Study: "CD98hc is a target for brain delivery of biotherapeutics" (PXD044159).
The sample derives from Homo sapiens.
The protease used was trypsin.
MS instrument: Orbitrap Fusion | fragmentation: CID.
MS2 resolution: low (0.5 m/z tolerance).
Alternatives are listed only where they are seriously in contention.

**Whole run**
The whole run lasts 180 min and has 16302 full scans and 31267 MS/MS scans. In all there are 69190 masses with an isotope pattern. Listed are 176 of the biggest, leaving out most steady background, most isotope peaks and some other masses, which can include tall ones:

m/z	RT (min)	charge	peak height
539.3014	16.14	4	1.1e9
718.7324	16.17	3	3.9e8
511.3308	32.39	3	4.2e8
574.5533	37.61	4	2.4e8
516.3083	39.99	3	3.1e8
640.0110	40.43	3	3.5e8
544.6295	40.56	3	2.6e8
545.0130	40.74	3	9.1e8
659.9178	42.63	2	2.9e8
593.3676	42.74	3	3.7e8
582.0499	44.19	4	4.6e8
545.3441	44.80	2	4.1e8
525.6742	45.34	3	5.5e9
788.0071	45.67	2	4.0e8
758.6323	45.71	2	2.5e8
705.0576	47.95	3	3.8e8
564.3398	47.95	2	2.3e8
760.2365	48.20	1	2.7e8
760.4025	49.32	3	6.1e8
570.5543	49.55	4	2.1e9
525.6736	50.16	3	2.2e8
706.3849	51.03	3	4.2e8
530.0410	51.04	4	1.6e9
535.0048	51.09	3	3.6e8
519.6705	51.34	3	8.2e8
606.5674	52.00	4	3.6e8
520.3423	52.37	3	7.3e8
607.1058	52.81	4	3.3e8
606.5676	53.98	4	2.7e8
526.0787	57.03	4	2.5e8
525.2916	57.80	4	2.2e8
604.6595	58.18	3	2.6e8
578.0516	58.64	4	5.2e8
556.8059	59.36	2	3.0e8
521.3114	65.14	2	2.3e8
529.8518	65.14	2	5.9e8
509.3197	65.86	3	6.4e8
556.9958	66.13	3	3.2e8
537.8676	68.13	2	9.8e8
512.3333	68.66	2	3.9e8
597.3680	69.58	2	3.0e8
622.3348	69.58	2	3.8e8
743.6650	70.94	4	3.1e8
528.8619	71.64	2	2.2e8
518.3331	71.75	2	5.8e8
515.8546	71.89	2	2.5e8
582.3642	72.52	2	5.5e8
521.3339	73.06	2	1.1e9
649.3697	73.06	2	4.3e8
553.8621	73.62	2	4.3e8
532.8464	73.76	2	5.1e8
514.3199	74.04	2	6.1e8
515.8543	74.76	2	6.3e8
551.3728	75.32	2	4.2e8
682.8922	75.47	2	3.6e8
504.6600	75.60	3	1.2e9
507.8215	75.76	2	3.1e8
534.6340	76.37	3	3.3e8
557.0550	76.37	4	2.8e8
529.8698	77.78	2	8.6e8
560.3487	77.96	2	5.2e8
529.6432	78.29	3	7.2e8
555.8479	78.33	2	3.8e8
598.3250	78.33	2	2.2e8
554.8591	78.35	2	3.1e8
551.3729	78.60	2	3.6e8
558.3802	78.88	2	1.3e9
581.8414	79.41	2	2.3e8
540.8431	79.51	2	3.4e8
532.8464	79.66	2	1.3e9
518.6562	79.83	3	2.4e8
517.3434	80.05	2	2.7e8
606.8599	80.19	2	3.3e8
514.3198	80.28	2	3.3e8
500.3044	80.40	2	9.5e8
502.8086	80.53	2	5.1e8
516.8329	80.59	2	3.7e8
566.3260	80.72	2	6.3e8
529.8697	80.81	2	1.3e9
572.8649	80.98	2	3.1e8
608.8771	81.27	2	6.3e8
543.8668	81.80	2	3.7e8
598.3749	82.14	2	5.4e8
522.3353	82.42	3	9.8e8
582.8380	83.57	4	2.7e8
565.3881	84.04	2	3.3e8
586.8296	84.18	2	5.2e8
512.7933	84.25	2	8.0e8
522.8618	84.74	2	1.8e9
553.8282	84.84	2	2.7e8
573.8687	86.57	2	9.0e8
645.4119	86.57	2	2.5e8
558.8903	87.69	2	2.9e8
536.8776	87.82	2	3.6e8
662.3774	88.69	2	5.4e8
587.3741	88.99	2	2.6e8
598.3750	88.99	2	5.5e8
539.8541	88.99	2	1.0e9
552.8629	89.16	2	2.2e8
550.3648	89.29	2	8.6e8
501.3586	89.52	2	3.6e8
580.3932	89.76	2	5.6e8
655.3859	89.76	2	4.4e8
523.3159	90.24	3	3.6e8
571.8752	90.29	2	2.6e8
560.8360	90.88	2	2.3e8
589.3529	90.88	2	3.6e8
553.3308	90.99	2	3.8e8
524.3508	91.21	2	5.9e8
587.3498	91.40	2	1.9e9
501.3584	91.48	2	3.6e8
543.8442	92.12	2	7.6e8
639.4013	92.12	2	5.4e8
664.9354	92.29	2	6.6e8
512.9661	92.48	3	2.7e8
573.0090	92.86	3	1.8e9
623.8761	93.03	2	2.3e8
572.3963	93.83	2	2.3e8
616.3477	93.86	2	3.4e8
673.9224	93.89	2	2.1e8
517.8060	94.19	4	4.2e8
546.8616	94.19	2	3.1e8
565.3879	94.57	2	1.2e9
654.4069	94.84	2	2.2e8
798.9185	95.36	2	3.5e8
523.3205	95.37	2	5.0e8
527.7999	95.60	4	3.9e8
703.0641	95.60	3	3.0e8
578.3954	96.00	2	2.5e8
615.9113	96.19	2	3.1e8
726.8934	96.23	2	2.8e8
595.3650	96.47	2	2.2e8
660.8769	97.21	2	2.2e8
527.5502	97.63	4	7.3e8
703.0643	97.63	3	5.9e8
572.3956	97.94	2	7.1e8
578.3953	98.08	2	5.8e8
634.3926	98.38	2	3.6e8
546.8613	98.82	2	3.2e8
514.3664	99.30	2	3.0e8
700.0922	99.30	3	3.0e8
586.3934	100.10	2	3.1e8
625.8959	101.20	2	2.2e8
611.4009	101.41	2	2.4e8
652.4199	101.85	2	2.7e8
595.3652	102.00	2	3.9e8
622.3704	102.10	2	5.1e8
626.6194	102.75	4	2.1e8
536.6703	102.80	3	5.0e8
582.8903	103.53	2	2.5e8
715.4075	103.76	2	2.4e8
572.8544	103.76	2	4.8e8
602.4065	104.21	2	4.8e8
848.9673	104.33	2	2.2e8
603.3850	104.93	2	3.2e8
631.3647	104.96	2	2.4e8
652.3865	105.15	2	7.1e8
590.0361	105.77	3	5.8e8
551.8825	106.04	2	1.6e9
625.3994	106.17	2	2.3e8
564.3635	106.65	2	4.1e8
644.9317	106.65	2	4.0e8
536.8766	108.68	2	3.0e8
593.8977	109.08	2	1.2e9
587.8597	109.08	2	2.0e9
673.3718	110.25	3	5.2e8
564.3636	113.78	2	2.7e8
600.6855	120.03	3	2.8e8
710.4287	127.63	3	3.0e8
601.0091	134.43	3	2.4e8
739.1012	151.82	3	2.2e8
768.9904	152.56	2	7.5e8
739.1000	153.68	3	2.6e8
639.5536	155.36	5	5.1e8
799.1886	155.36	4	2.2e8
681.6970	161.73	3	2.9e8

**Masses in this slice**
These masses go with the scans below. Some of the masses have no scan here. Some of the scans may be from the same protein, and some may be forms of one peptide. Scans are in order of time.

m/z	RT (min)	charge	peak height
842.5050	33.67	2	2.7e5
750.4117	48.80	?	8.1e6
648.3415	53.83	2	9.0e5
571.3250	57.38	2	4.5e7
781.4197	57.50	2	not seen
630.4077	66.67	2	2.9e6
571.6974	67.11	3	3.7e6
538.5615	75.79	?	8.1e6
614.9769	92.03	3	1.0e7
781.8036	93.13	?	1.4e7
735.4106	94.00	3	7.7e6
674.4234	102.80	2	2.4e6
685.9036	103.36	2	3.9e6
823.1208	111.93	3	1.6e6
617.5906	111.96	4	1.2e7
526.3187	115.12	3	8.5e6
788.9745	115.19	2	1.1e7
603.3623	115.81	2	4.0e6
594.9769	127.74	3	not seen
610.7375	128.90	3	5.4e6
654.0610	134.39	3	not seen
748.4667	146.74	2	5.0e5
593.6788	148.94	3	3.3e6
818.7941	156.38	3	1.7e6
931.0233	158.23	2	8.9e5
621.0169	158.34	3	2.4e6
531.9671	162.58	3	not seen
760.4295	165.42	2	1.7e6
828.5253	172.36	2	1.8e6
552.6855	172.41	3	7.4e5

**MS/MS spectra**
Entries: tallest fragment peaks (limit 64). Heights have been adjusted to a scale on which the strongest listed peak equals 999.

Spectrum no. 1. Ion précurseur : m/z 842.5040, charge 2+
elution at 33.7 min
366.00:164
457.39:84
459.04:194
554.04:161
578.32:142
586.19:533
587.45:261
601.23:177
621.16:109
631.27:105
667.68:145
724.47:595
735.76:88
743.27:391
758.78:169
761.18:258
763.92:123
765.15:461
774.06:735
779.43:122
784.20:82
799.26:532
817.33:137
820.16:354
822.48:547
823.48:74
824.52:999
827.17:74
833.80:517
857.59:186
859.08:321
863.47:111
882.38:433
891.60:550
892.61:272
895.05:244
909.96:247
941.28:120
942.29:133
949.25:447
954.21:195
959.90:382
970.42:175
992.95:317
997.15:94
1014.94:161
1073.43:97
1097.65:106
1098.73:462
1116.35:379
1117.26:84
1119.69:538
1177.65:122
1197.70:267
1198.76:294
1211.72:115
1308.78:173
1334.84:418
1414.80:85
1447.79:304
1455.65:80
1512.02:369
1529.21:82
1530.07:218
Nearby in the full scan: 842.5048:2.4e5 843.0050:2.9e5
Assignment: HVLHVQLNRPNK[+229.1629]
Reliability: high
Next best: nothing close
Assignments:
y3 587.45
y4 743.27
y5 857.59
y6 970.42
y7 1098.73
y8 1197.70
y9 1334.84
y10 1447.79
y10++ 724.47
y11++ 774.06
b5 586.19
b7 827.17
b9 1097.65
b11 1308.78
b10-NH3 1177.65
precursor-H2O++ 833.80

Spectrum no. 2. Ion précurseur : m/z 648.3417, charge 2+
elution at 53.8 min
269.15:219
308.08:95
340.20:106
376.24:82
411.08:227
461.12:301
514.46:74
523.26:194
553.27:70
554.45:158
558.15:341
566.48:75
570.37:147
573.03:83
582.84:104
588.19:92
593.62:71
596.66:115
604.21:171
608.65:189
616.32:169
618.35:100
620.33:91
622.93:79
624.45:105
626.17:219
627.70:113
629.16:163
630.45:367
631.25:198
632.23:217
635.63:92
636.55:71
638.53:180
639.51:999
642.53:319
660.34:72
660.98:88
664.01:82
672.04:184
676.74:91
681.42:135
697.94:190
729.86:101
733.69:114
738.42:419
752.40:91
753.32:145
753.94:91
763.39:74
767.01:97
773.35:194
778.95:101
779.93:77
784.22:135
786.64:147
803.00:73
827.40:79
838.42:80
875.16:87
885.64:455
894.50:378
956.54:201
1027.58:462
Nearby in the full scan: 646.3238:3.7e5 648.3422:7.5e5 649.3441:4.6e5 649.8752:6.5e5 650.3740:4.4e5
Assignment: MHAAFGGTFK[+229.1629]
Reliability: high
Next best: nothing close
Assignments:
y1 376.24
y2 523.26
y3 624.45
y4 681.42
y5 738.42
y6 885.64
y7 956.54
y8 1027.58
y8++ 514.46
y9++ 582.84
b2 269.15
b3 340.20
b4 411.08
b5 558.15
b8 773.35
precursor-H2O++ 639.51

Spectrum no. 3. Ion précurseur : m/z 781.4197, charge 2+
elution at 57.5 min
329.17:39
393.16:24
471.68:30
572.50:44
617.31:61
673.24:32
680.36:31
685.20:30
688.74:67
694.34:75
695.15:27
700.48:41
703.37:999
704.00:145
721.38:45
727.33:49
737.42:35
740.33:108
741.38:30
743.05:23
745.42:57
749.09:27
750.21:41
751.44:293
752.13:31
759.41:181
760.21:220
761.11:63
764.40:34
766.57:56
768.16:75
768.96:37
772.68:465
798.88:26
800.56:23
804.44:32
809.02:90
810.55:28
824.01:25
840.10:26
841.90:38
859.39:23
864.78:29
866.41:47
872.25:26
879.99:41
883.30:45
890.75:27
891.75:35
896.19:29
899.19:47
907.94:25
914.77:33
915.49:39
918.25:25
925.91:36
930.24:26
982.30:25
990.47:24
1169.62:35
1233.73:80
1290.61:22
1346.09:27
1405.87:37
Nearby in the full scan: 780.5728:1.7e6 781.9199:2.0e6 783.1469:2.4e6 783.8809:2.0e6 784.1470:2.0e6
Assignment: [+229.1629]-YFYTSVSRPGR
Reliability: high
Next best: nothing close
Assignments:
y3 329.17
y5 572.50
y8 859.39
y10 1169.62
b1 393.16
b3 703.37
b4 804.44
b6 990.47
b8 1233.73
y7-H2O 740.33
precursor-H2O++ 772.68

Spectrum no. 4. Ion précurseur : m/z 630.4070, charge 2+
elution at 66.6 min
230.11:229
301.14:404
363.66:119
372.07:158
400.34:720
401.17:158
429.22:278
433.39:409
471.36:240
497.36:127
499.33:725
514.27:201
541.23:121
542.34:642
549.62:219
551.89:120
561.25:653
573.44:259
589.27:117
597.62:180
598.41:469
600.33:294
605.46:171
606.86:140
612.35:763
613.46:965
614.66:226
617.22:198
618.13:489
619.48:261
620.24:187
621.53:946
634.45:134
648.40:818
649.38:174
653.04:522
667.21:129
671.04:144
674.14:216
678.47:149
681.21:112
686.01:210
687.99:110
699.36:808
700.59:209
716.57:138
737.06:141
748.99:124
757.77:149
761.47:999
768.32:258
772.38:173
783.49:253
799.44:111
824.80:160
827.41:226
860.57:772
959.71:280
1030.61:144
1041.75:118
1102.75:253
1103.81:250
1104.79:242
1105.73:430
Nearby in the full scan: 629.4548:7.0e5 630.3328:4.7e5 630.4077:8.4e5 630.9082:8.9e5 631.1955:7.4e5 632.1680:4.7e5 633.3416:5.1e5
Assignment: [+229.1629]-AVVISGAGK[+229.1629]
Reliability: high
Next best: nothing close
Assignments:
y2 433.39
y4 561.25
y5 648.40
y6 761.47
y7 860.57
y8 959.71
b1 301.14
b2 400.34
b3 499.33
b4 612.35
b5 699.36
b7 827.41
a3 471.36
precursor-H2O++ 621.53
b2 M+1 401.17
y5 M+1 649.38

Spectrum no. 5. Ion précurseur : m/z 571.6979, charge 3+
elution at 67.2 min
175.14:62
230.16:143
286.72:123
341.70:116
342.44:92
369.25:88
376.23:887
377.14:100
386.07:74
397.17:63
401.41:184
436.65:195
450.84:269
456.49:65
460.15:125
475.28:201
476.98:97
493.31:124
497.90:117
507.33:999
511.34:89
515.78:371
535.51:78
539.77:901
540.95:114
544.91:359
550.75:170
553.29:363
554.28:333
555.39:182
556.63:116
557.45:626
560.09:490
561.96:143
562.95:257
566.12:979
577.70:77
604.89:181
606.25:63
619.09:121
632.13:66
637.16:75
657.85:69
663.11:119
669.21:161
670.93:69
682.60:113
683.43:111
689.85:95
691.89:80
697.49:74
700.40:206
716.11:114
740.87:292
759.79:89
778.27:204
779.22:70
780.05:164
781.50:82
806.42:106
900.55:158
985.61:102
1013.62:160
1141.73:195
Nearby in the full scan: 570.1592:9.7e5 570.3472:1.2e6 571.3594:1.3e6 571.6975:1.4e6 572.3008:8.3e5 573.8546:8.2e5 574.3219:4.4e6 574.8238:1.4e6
Assignment: [+229.1629]-RVGTASVLQPVK[+229.1629]
Reliability: high
Next best: nothing close
Assignments:
y1 376.23
y2 475.28
y3++ 286.72
y4 700.40
b6++ 401.41
b7 900.55
b7++ 450.84
b8 1013.62
b8++ 507.33
b9 1141.73
b5-NH3 697.49
y1 M+1 377.14

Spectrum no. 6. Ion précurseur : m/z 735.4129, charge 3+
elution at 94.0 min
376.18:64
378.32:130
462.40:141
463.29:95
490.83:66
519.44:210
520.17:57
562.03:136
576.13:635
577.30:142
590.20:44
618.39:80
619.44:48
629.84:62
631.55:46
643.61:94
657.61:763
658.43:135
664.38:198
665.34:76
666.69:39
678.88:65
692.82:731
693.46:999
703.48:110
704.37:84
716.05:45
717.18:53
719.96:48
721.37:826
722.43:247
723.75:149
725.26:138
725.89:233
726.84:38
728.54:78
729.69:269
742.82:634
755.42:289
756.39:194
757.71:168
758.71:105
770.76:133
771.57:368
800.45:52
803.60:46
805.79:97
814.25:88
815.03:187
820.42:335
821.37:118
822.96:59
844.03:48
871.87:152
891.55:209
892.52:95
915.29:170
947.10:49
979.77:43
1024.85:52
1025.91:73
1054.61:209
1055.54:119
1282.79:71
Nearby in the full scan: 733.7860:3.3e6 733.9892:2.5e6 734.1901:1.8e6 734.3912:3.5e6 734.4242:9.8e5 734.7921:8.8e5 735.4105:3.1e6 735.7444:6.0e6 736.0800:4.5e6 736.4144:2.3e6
Assignment: [+229.1629]-AVAFHPAGGLYAVGSNSK[+229.1629]
Reliability: high
Next best: nothing close
Assignments:
y1 376.18
y2 463.29
y3 577.30
y4 664.38
y5 721.37
y6 820.42
y7 891.55
y8 1054.61
y13++ 725.89
b4 618.39
b5 755.42
b5++ 378.32
b7++ 462.40
b8++ 490.83
b9++ 519.44
b10++ 576.13
b11++ 657.61
b12++ 692.82
b13++ 742.82
b16++ 871.87
b17++ 915.29
precursor-H2O+++ 729.69
y4 M+1 665.34
y5 M+1 722.43
y6 M+1 821.37
y7 M+1 892.52
y8 M+1 1055.54

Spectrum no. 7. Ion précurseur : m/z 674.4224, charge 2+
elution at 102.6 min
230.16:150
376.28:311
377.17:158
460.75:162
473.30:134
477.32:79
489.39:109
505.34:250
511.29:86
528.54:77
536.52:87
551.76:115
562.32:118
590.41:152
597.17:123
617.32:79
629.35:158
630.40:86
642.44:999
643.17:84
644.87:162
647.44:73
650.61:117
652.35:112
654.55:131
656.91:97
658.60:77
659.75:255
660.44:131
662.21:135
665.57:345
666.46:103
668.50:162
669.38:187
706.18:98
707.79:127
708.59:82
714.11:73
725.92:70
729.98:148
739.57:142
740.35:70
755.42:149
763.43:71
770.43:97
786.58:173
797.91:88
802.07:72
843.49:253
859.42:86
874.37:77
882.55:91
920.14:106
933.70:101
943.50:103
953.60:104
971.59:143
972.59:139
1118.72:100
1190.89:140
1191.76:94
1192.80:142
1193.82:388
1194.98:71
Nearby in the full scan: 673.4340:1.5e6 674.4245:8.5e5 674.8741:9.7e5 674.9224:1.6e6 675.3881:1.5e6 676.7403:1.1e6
Assignment: [+229.1629]-FQGPVTLK[+229.1629]
Reliability: high
Next best: nothing close
Assignments:
y1 376.28
y2 489.39
y3 590.41
y5 786.58
y6 843.49
y7 971.59
b2 505.34
b3 562.32
b6 859.42
y7-H2O 953.60
b4-NH3 642.44
a2 477.32
precursor-H2O++ 665.57

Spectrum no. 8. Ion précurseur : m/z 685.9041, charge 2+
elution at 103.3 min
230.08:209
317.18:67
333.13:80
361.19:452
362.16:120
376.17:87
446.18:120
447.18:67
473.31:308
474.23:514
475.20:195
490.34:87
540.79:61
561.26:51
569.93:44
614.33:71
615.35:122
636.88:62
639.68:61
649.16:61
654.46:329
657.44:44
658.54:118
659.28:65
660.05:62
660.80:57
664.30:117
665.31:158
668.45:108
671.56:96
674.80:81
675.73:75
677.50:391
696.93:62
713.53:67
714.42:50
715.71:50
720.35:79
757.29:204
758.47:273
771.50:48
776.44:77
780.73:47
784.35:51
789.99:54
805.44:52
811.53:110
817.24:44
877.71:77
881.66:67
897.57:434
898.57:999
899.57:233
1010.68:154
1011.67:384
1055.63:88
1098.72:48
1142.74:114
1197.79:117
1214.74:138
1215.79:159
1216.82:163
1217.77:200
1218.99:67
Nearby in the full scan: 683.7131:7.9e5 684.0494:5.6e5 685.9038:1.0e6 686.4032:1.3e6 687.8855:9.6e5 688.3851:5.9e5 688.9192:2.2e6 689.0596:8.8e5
Assignment: [+229.1629]-MLPSVPATAVR
Reliability: low
Next best: nothing close
Assignments:
y4 446.18
y6 614.33
y7 713.53
y9 897.57
y10 1010.68
b1 361.19
b2 474.23
b4 658.54
b5 757.29
a1 333.13
b1 M+1 362.16
b2 M+1 475.20

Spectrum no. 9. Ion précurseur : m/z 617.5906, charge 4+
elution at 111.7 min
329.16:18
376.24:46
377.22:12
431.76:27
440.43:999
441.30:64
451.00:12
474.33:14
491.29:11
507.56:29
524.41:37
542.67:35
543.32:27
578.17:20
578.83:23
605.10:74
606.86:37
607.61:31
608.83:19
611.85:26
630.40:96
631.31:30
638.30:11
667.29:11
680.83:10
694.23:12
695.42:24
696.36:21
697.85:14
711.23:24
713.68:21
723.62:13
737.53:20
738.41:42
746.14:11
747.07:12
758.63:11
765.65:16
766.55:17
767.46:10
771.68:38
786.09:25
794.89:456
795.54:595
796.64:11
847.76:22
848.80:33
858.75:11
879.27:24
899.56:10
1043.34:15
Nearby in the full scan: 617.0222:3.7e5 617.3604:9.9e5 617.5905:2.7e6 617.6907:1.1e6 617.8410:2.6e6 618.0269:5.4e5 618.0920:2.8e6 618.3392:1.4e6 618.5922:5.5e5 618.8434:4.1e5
Assignment: [+229.1629]-MIMATNRPDTLDPALLRPGR
Reliability: fairly high
Next best: nothing close
Assignments:
y6 711.23
y8++ 440.43
b3 605.10
b9++ 630.40
b12++ 794.89

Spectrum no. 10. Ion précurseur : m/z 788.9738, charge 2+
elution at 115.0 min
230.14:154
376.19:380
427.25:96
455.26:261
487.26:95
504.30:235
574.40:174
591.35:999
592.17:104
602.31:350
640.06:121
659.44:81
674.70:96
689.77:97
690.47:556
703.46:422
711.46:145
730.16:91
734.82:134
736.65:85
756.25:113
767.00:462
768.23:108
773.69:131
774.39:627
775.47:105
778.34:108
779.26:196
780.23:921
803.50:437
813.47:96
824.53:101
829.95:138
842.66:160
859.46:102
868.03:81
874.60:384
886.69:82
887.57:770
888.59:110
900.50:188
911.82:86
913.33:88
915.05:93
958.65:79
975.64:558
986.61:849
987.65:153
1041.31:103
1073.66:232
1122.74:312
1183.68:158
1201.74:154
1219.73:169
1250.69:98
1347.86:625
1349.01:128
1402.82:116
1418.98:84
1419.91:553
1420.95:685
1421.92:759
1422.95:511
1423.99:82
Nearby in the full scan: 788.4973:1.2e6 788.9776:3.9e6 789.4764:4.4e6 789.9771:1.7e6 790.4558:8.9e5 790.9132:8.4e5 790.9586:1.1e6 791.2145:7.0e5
Assignment: [+229.1629]-PQFTALVSQK[+229.1629]
Reliability: high
Next best: nothing close
Assignments:
y1 376.19
y2 504.30
y3 591.35
y4 690.47
y5 803.50
y6 874.60
y7 975.64
y8 1122.74
y9 1250.69
b2 455.26
b3 602.31
b4 703.46
b5 774.39
b6 887.57
b7 986.61
b8 1073.66
b9 1201.74
y2-NH3 487.26
b9-H2O 1183.68
a2 427.25
a3 or y3-NH3 574.40
precursor-H2O++ 780.23
y3 M+1 592.17
b5 M+1 775.47
b6 M+1 888.59
b7 M+1 987.65

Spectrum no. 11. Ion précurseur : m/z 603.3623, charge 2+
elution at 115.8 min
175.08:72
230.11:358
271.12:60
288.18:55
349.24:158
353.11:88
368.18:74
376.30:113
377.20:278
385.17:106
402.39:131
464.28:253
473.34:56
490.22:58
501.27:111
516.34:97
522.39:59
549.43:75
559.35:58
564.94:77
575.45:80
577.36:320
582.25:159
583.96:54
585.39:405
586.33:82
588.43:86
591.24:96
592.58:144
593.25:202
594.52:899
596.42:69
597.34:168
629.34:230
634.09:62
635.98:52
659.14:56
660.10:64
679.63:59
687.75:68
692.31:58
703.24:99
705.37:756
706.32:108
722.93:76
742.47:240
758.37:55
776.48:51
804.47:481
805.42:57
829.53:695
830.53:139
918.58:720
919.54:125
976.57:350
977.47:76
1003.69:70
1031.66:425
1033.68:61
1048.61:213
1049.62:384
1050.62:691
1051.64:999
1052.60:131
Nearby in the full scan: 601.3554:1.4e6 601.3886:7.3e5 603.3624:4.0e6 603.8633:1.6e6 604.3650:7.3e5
Assignment: [+229.1629]-FSLQVNIR
Reliability: high
Next best: nothing close
Assignments:
y1 175.08
y2 288.18
y3 402.39
y4 501.27
y5 629.34
y6 742.47
y7 829.53
b1 377.20
b2 464.28
b3 577.36
b4 705.37
b5 804.47
b6 918.58
b7 1031.66
y2-NH3 271.12
y3-NH3 385.17
b3-H2O 559.35
a1 349.24
a3 549.43
a5 776.48
a7 1003.69
precursor-H2O++ 594.52
b4 M+1 706.32
b5 M+1 805.42
y7 M+1 830.53
b6 M+1 919.54

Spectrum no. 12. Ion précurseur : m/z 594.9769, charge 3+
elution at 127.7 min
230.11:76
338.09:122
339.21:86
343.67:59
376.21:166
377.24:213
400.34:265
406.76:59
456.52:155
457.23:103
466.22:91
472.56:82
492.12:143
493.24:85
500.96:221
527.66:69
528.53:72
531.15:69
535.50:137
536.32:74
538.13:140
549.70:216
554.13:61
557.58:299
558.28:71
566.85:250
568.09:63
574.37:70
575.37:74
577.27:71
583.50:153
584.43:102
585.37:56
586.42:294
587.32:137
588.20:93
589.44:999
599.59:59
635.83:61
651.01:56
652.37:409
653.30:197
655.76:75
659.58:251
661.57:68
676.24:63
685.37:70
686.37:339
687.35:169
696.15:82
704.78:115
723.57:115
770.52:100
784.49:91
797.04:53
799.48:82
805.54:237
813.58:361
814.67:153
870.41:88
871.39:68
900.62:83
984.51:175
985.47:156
Assignment: [+229.1629]-AASQVLNSMWQYR
Reliability: high
Next best: nothing close
Assignments:
y2 338.09
y3 466.22
y4 652.37
y6 870.41
y7 984.51
y8++ 549.70
b5 686.37
b6 799.48
b6++ 400.34
b7++ 457.23
b8++ 500.96
b10++ 659.58
b11++ 723.57
y4 M+1 653.30
b5 M+1 687.35

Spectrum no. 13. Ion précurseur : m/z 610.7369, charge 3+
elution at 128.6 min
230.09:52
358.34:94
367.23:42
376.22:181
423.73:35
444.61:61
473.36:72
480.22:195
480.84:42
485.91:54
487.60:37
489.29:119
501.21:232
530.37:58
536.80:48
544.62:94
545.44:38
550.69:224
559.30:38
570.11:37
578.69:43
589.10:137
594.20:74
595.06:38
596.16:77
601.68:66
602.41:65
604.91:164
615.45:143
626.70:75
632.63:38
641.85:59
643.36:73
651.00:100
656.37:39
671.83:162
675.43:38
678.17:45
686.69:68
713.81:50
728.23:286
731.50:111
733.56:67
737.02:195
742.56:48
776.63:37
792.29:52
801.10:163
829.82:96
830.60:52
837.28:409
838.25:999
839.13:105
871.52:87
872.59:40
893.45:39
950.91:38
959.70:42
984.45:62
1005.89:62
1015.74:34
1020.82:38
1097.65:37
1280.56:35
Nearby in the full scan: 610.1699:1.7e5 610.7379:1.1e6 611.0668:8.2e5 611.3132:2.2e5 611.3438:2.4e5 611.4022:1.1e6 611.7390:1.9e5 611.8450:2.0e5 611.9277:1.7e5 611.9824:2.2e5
Assignment: [+229.1629]-QTPSK[+229.1629]PK[+229.1629]K[+229.1629]
Reliability: fairly high
Next best: nothing close
Assignments:
y1 376.22
y2 733.56
y6++ 686.69
y7++ 737.02
b4 643.36
b5++ 501.21
b6 1097.65
b1 or y1-H2O 358.34
b7++ or y7-H2O++ 728.23
precursor-H2O+++ 604.91

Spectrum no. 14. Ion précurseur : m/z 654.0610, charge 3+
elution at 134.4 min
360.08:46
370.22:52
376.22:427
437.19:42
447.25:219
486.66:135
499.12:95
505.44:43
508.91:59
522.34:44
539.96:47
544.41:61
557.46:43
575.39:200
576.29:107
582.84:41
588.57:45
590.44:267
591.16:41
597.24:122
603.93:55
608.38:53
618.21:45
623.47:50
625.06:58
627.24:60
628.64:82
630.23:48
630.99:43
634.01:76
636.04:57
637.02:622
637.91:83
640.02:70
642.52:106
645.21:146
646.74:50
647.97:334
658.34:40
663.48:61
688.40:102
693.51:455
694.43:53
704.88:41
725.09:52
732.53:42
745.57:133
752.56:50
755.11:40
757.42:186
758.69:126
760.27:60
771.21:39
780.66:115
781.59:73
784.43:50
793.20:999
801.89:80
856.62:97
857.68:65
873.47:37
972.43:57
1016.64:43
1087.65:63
Assignment: [+229.1629]-ITITVVC[+57.0215]AQGLQAK[+229.1629]
Reliability: high
Next best: nothing close
Assignments:
y1 376.22
y2 447.25
y3 575.39
y4 688.40
y5 745.57
y6 873.47
y12++ 758.69
b4 658.34
b6 856.62
b7 1016.64
b8 1087.65
b9++ 608.38
b10++ 637.02
b11++ 693.51
b13++ 793.20
b5 or b12++ 757.42
precursor-H2O+++ 647.97
b6 M+1 857.68

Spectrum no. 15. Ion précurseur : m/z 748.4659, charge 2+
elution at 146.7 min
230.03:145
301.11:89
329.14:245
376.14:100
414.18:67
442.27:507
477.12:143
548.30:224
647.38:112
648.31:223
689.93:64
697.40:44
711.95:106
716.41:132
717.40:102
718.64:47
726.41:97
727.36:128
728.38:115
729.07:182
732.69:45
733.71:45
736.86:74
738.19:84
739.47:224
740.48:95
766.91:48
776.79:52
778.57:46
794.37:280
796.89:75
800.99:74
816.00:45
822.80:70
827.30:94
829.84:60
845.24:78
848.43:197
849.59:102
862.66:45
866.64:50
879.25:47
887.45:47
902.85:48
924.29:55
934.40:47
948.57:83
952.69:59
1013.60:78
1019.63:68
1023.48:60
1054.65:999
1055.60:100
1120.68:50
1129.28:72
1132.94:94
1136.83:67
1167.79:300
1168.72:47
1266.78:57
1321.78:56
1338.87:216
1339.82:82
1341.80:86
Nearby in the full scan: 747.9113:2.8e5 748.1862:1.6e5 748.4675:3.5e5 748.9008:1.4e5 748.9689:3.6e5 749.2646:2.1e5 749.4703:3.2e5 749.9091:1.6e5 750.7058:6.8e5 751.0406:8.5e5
Assignment: [+229.1629]-VLPYFVATK[+229.1629]
Reliability: high
Next best: nothing close
Assignments:
y1 376.14
y2 477.12
y3 548.30
y4 647.38
y5 794.37
y7 1054.65
y8 1167.79
b1 329.14
b2 442.27
b6 948.57
b7 1019.63
b8 1120.68
a1 301.11
a2 414.18
precursor-H2O++ 739.47
y7 M+1 1055.60
y8 M+1 1168.72

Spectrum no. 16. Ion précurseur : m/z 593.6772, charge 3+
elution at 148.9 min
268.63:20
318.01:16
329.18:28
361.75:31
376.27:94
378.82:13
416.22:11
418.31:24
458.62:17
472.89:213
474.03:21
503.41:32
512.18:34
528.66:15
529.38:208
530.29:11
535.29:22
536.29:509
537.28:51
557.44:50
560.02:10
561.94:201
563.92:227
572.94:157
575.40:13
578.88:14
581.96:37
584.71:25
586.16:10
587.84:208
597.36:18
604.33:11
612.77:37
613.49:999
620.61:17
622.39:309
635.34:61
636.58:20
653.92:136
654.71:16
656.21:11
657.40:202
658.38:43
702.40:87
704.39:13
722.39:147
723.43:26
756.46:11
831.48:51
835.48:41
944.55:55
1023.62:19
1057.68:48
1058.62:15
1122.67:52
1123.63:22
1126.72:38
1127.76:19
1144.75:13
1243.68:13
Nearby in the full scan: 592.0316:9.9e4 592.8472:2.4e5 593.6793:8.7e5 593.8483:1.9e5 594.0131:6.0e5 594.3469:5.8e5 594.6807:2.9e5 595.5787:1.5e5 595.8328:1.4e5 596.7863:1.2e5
Assignment: [+229.1629]-M[+15.9949]ININILSVC[+57.0215]K[+229.1629]
Reliability: high
Next best: nothing close
Assignments:
y1 376.27
y2 536.29
y3 635.34
y4 722.39
y4++ 361.75
y5 835.48
y5++ 418.31
b5 831.48
b6 944.55
b6++ 472.89
b7 1057.68
b7++ 529.38
b8++ 572.94
b9 1243.68
b9++ 622.39
b8-H2O 1126.72
b8-H2O++ 563.92
b9-H2O++ 613.49
b10++ or y10++ 702.40
precursor-H2O+++ 587.84
y2 M+1 537.28
y4 M+1 723.43
b7 M+1 1058.62
b8-H2O M+1 1127.76

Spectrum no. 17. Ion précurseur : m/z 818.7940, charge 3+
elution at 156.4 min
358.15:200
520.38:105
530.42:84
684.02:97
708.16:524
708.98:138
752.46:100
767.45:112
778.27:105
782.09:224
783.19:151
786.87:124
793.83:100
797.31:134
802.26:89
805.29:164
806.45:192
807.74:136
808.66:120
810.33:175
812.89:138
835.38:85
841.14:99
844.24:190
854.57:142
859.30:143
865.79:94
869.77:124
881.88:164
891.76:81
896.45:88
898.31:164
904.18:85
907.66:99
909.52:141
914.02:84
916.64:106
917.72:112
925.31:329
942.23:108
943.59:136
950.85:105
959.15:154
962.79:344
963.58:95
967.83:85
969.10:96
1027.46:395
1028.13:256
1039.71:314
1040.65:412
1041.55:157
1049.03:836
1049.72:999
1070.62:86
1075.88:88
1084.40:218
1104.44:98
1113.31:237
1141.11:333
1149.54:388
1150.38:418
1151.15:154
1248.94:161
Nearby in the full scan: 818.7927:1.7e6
Assignment: [+229.1629]-QPVNVFLSSGRPPSVEELLR picked at isotope +1
Reliability: low
Next best: [+229.1629]-QPVN[+0.9840]VFLSSGRPPSVEELLR (very low)
Assignments, assuming the first:
y4 530.42
y9 1039.71
y9++ 520.38
y15++ 844.24
y17++ 950.85
y19++ 1049.03
b1 358.15
b5 767.45
b11++ 708.16
b13++ 805.29
b15++ 898.31
b16++ 962.79
b6-H2O 896.45
b7 or b17++ 1027.46

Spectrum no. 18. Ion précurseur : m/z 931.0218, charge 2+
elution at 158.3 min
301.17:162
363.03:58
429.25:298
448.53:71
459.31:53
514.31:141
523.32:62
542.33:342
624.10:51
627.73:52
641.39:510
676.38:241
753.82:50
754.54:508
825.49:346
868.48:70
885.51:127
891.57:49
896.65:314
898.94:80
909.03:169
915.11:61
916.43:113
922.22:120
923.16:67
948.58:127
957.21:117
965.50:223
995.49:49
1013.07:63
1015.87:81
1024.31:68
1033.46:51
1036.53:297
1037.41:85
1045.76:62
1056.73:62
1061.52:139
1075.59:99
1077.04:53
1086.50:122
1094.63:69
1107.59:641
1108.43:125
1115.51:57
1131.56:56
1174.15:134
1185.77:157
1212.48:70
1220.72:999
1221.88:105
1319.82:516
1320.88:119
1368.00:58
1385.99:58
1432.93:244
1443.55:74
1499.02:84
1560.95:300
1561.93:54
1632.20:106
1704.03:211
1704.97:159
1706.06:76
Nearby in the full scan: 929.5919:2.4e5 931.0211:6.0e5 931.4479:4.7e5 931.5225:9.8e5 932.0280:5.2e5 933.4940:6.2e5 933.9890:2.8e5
Assignment: [+229.1629]-AQLVLAAC[+57.0215]ESLLTSR
Reliability: high
Next best: nothing close
Assignments:
y3 363.03
y6 676.38
y8 965.50
y9 1036.53
y10 1107.59
y11 1220.72
y12 1319.82
y13 1432.93
y14 1560.95
b1 301.17
b2 429.25
b3 542.33
b4 641.39
b5 754.54
b6 825.49
b7 896.65
b8 1056.73
b9 1185.77
b11 1385.99
b12 1499.02
y4-NH3 459.31
y8-NH3 948.58
a3 514.31
precursor-H2O++ 922.22
y9 M+1 1037.41
y10 M+1 1108.43
y11 M+1 1221.88
y12 M+1 1320.88
y14 M+1 1561.93

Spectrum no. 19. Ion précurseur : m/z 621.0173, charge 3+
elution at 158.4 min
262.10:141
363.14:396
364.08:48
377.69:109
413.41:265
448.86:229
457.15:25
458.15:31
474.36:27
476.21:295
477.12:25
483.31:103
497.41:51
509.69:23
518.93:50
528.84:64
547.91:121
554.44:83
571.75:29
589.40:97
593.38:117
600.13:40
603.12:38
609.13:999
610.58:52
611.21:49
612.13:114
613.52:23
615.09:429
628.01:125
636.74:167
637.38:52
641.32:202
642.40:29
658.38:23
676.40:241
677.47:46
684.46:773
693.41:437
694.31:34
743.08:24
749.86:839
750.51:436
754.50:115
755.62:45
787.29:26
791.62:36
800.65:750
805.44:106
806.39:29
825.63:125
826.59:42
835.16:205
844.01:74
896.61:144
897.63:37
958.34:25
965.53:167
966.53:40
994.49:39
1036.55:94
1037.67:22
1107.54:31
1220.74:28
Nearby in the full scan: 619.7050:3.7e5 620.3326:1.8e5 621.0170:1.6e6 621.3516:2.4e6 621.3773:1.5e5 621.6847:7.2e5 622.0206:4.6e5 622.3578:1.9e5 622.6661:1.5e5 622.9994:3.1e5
The same neutral mass as scan 18, at another charge and at about the same time. The peaks in common include that scan's b6, b7, y3, y6, y8, y9, y10 and y11.
Assignment: [+229.1629]-AQLVLAAC[+57.0215]ESLLTSR
Reliability: high
Next best: nothing close
Assignments:
y2 262.10
y3 363.14
y4 476.21
y5 589.40
y6 676.40
y7 805.44
y8 965.53
y8++ 483.31
y9 1036.55
y9++ 518.93
y10 1107.54
y10++ 554.44
y11 1220.74
b4 641.32
b5 754.50
b6 825.63
b6++ 413.41
b7 896.61
b7++ 448.86
b8++ 528.84
b9++ 593.38
b10++ 636.74
b11++ 693.41
b12++ 749.86
b13++ 800.65
b14++ 844.01
y6-H2O 658.38
b10-H2O++ 628.01
b11-H2O++ 684.46
b13-H2O++ 791.62
b14-H2O++ 835.16
precursor-H2O+++ 615.09
y3 M+1 364.08
y4 M+1 477.12
b4 M+1 642.40
y6 M+1 677.47
b5 M+1 755.62
y7 M+1 806.39
b6 M+1 826.59
b7 M+1 897.63
y8 M+1 966.53
y9 M+1 1037.67

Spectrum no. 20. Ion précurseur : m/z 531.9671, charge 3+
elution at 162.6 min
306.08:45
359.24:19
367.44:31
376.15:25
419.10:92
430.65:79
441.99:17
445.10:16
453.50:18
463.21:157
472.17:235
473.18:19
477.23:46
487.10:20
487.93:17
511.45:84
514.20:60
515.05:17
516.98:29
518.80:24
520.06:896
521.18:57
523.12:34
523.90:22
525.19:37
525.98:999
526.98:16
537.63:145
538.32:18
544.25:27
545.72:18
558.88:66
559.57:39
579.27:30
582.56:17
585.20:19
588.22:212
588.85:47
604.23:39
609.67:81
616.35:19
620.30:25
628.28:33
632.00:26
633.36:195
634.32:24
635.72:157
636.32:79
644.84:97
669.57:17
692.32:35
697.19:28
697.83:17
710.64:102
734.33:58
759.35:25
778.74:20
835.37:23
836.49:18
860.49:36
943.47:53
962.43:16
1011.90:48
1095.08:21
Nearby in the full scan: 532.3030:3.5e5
Assignment: [+229.1629]-VALDMTTLTIMR
Reliability: high
Next best: nothing close
Assignments:
y2 306.08
y3 419.10
y4 520.06
y6 734.33
y7 835.37
b4 628.28
b5 759.35
b6 860.49
b6++ 430.65
b8++ 537.63
b9++ 588.22
b10++ 644.84
b11++ 710.64
b7-H2O 943.47
b7-H2O++ 472.17
b10-H2O++ 635.72
y5 or y11++ 633.36
precursor-H2O+++ 525.98
y4 M+1 521.18

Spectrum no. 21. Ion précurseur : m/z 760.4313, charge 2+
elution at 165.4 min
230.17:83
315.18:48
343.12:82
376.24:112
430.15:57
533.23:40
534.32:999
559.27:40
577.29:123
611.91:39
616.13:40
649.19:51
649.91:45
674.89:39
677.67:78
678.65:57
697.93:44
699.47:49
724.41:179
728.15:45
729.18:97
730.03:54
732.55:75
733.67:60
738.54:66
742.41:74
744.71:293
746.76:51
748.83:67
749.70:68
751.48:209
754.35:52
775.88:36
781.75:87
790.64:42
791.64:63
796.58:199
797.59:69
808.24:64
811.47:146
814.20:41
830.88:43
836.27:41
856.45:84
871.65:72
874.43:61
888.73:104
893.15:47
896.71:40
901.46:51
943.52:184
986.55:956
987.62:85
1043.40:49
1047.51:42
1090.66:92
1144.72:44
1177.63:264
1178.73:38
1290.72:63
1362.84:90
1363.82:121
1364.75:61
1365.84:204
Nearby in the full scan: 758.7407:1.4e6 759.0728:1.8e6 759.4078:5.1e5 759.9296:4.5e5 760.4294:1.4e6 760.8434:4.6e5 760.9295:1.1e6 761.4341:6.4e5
Assignment: [+229.1629]-LSFFFDGTK[+229.1629]
Reliability: high
Next best: nothing close
Assignments:
y1 376.24
y3 534.32
y5 796.58
y6 943.52
y7 1090.66
y8 1177.63
b1 343.12
b2 430.15
b3 577.29
b4 724.41
b6 986.55
b7 1043.40
b8 1144.72
b3-H2O 559.27
a1 315.18
precursor-H2O++ 751.48
y5 M+1 797.59
b6 M+1 987.62
y8 M+1 1178.73

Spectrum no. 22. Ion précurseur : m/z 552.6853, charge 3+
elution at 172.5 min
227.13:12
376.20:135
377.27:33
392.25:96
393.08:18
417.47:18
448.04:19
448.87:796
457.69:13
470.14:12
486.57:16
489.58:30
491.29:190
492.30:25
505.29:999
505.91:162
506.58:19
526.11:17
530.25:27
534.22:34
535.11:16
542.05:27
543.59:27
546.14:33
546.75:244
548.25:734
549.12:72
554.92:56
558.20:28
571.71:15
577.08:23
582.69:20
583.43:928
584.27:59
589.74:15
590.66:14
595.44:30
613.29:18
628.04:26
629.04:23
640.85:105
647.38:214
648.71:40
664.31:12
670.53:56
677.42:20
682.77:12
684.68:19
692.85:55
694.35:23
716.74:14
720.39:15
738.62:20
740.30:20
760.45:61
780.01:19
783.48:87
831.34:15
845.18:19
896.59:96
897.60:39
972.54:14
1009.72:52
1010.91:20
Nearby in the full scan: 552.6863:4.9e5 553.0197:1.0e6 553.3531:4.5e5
Assignment: [+229.1629]-AGALQLLLVGDK[+229.1629]
Reliability: high
Next best: nothing close
Assignments:
y1 376.20
y2 491.29
y3 548.25
y4 647.38
y5 760.45
b5 670.53
b6 783.48
b6++ 392.25
b7 896.59
b7++ 448.87
b8 1009.72
b8++ 505.29
b9++ 554.92
b10++ 583.43
b11++ 640.85
y3-H2O 530.25
precursor-H2O+++ 546.75
y1 M+1 377.27
y2 M+1 492.30
y3 M+1 549.12
b7 M+1 897.60
b8 M+1 1010.91

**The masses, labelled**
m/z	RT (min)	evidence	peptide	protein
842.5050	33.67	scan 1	HVLHVQLNRPNK[+229.1629]	ECH1
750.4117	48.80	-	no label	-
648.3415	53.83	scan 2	MHAAFGGTFK[+229.1629]	PLTP
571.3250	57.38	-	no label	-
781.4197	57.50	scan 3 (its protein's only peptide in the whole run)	[+229.1629]-YFYTSVSRPGR	HLA-B (rests on one peptide)
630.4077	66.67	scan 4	[+229.1629]-AVVISGAGK[+229.1629]	ECH1
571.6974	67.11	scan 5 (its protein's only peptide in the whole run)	[+229.1629]-RVGTASVLQPVK[+229.1629]	QRICH1 (rests on one peptide)
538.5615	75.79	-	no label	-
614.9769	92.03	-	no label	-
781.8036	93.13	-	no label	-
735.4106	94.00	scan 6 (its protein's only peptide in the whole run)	[+229.1629]-AVAFHPAGGLYAVGSNSK[+229.1629]	WDR47 (rests on one peptide)
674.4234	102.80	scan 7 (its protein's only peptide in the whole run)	[+229.1629]-FQGPVTLK[+229.1629]	ZNF25 (rests on one peptide)
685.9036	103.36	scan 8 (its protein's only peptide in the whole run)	[+229.1629]-MLPSVPATAVR (uncertain)	ZMYM4, if the peptide is right (rests on one peptide)
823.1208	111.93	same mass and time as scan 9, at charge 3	[+229.1629]-MIMATNRPDTLDPALLRPGR	PSMC6
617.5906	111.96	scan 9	[+229.1629]-MIMATNRPDTLDPALLRPGR	PSMC6
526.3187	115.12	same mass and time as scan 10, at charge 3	[+229.1629]-PQFTALVSQK[+229.1629]	SPTB
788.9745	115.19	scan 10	[+229.1629]-PQFTALVSQK[+229.1629]	SPTB
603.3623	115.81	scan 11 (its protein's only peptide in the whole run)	[+229.1629]-FSLQVNIR	BSCL2 (rests on one peptide)
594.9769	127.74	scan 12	[+229.1629]-AASQVLNSMWQYR	CTNND2
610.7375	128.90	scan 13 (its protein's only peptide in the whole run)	[+229.1629]-QTPSK[+229.1629]PK[+229.1629]K[+229.1629]	DTL (rests on one peptide)
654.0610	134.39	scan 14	[+229.1629]-ITITVVC[+57.0215]AQGLQAK[+229.1629]	UNC13B
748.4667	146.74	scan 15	[+229.1629]-VLPYFVATK[+229.1629]	HSD17B12
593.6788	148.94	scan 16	[+229.1629]-M[+15.9949]ININILSVC[+57.0215]K[+229.1629]	HSD17B12
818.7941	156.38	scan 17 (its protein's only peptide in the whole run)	[+229.1629]-QPVNVFLSSGRPPSVEELLR picked at isotope +1 (uncertain)	NHSL2, if the peptide is right (rests on one peptide)
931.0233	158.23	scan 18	[+229.1629]-AQLVLAAC[+57.0215]ESLLTSR	INF2
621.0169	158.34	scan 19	[+229.1629]-AQLVLAAC[+57.0215]ESLLTSR	INF2
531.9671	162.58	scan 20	[+229.1629]-VALDMTTLTIMR	PSMC6
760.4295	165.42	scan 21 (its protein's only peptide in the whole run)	[+229.1629]-LSFFFDGTK[+229.1629]	NFATC2IP (rests on one peptide)
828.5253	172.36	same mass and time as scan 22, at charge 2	[+229.1629]-AGALQLLLVGDK[+229.1629]	PLTP
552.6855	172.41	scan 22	[+229.1629]-AGALQLLLVGDK[+229.1629]	PLTP

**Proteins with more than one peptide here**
- Scans 1 and 4: 2 peptides of Delta(3,5)-Delta(2,4)-dienoyl-CoA isomerase, mitochondrial (ECH1, Q13011). These scans cover residues 66-77 and 104-112 of its 328 residues.
- Scans 2 and 22: 2 peptides of Phospholipid transfer protein (PLTP, P55058). These scans cover residues 153-162 and 283-294 of its 493 residues.
- Scans 9 and 20: 2 peptides of 26S proteasome regulatory subunit 10B (PSMC6, P62333). These scans cover residues 98-109 and 275-294 of its 389 residues.
- Scans 15 and 16: 2 peptides of Very-long-chain 3-oxoacyl-CoA reductase (HSD17B12, Q53GQ0). These scans cover residues 157-167 and 230-238 of its 312 residues.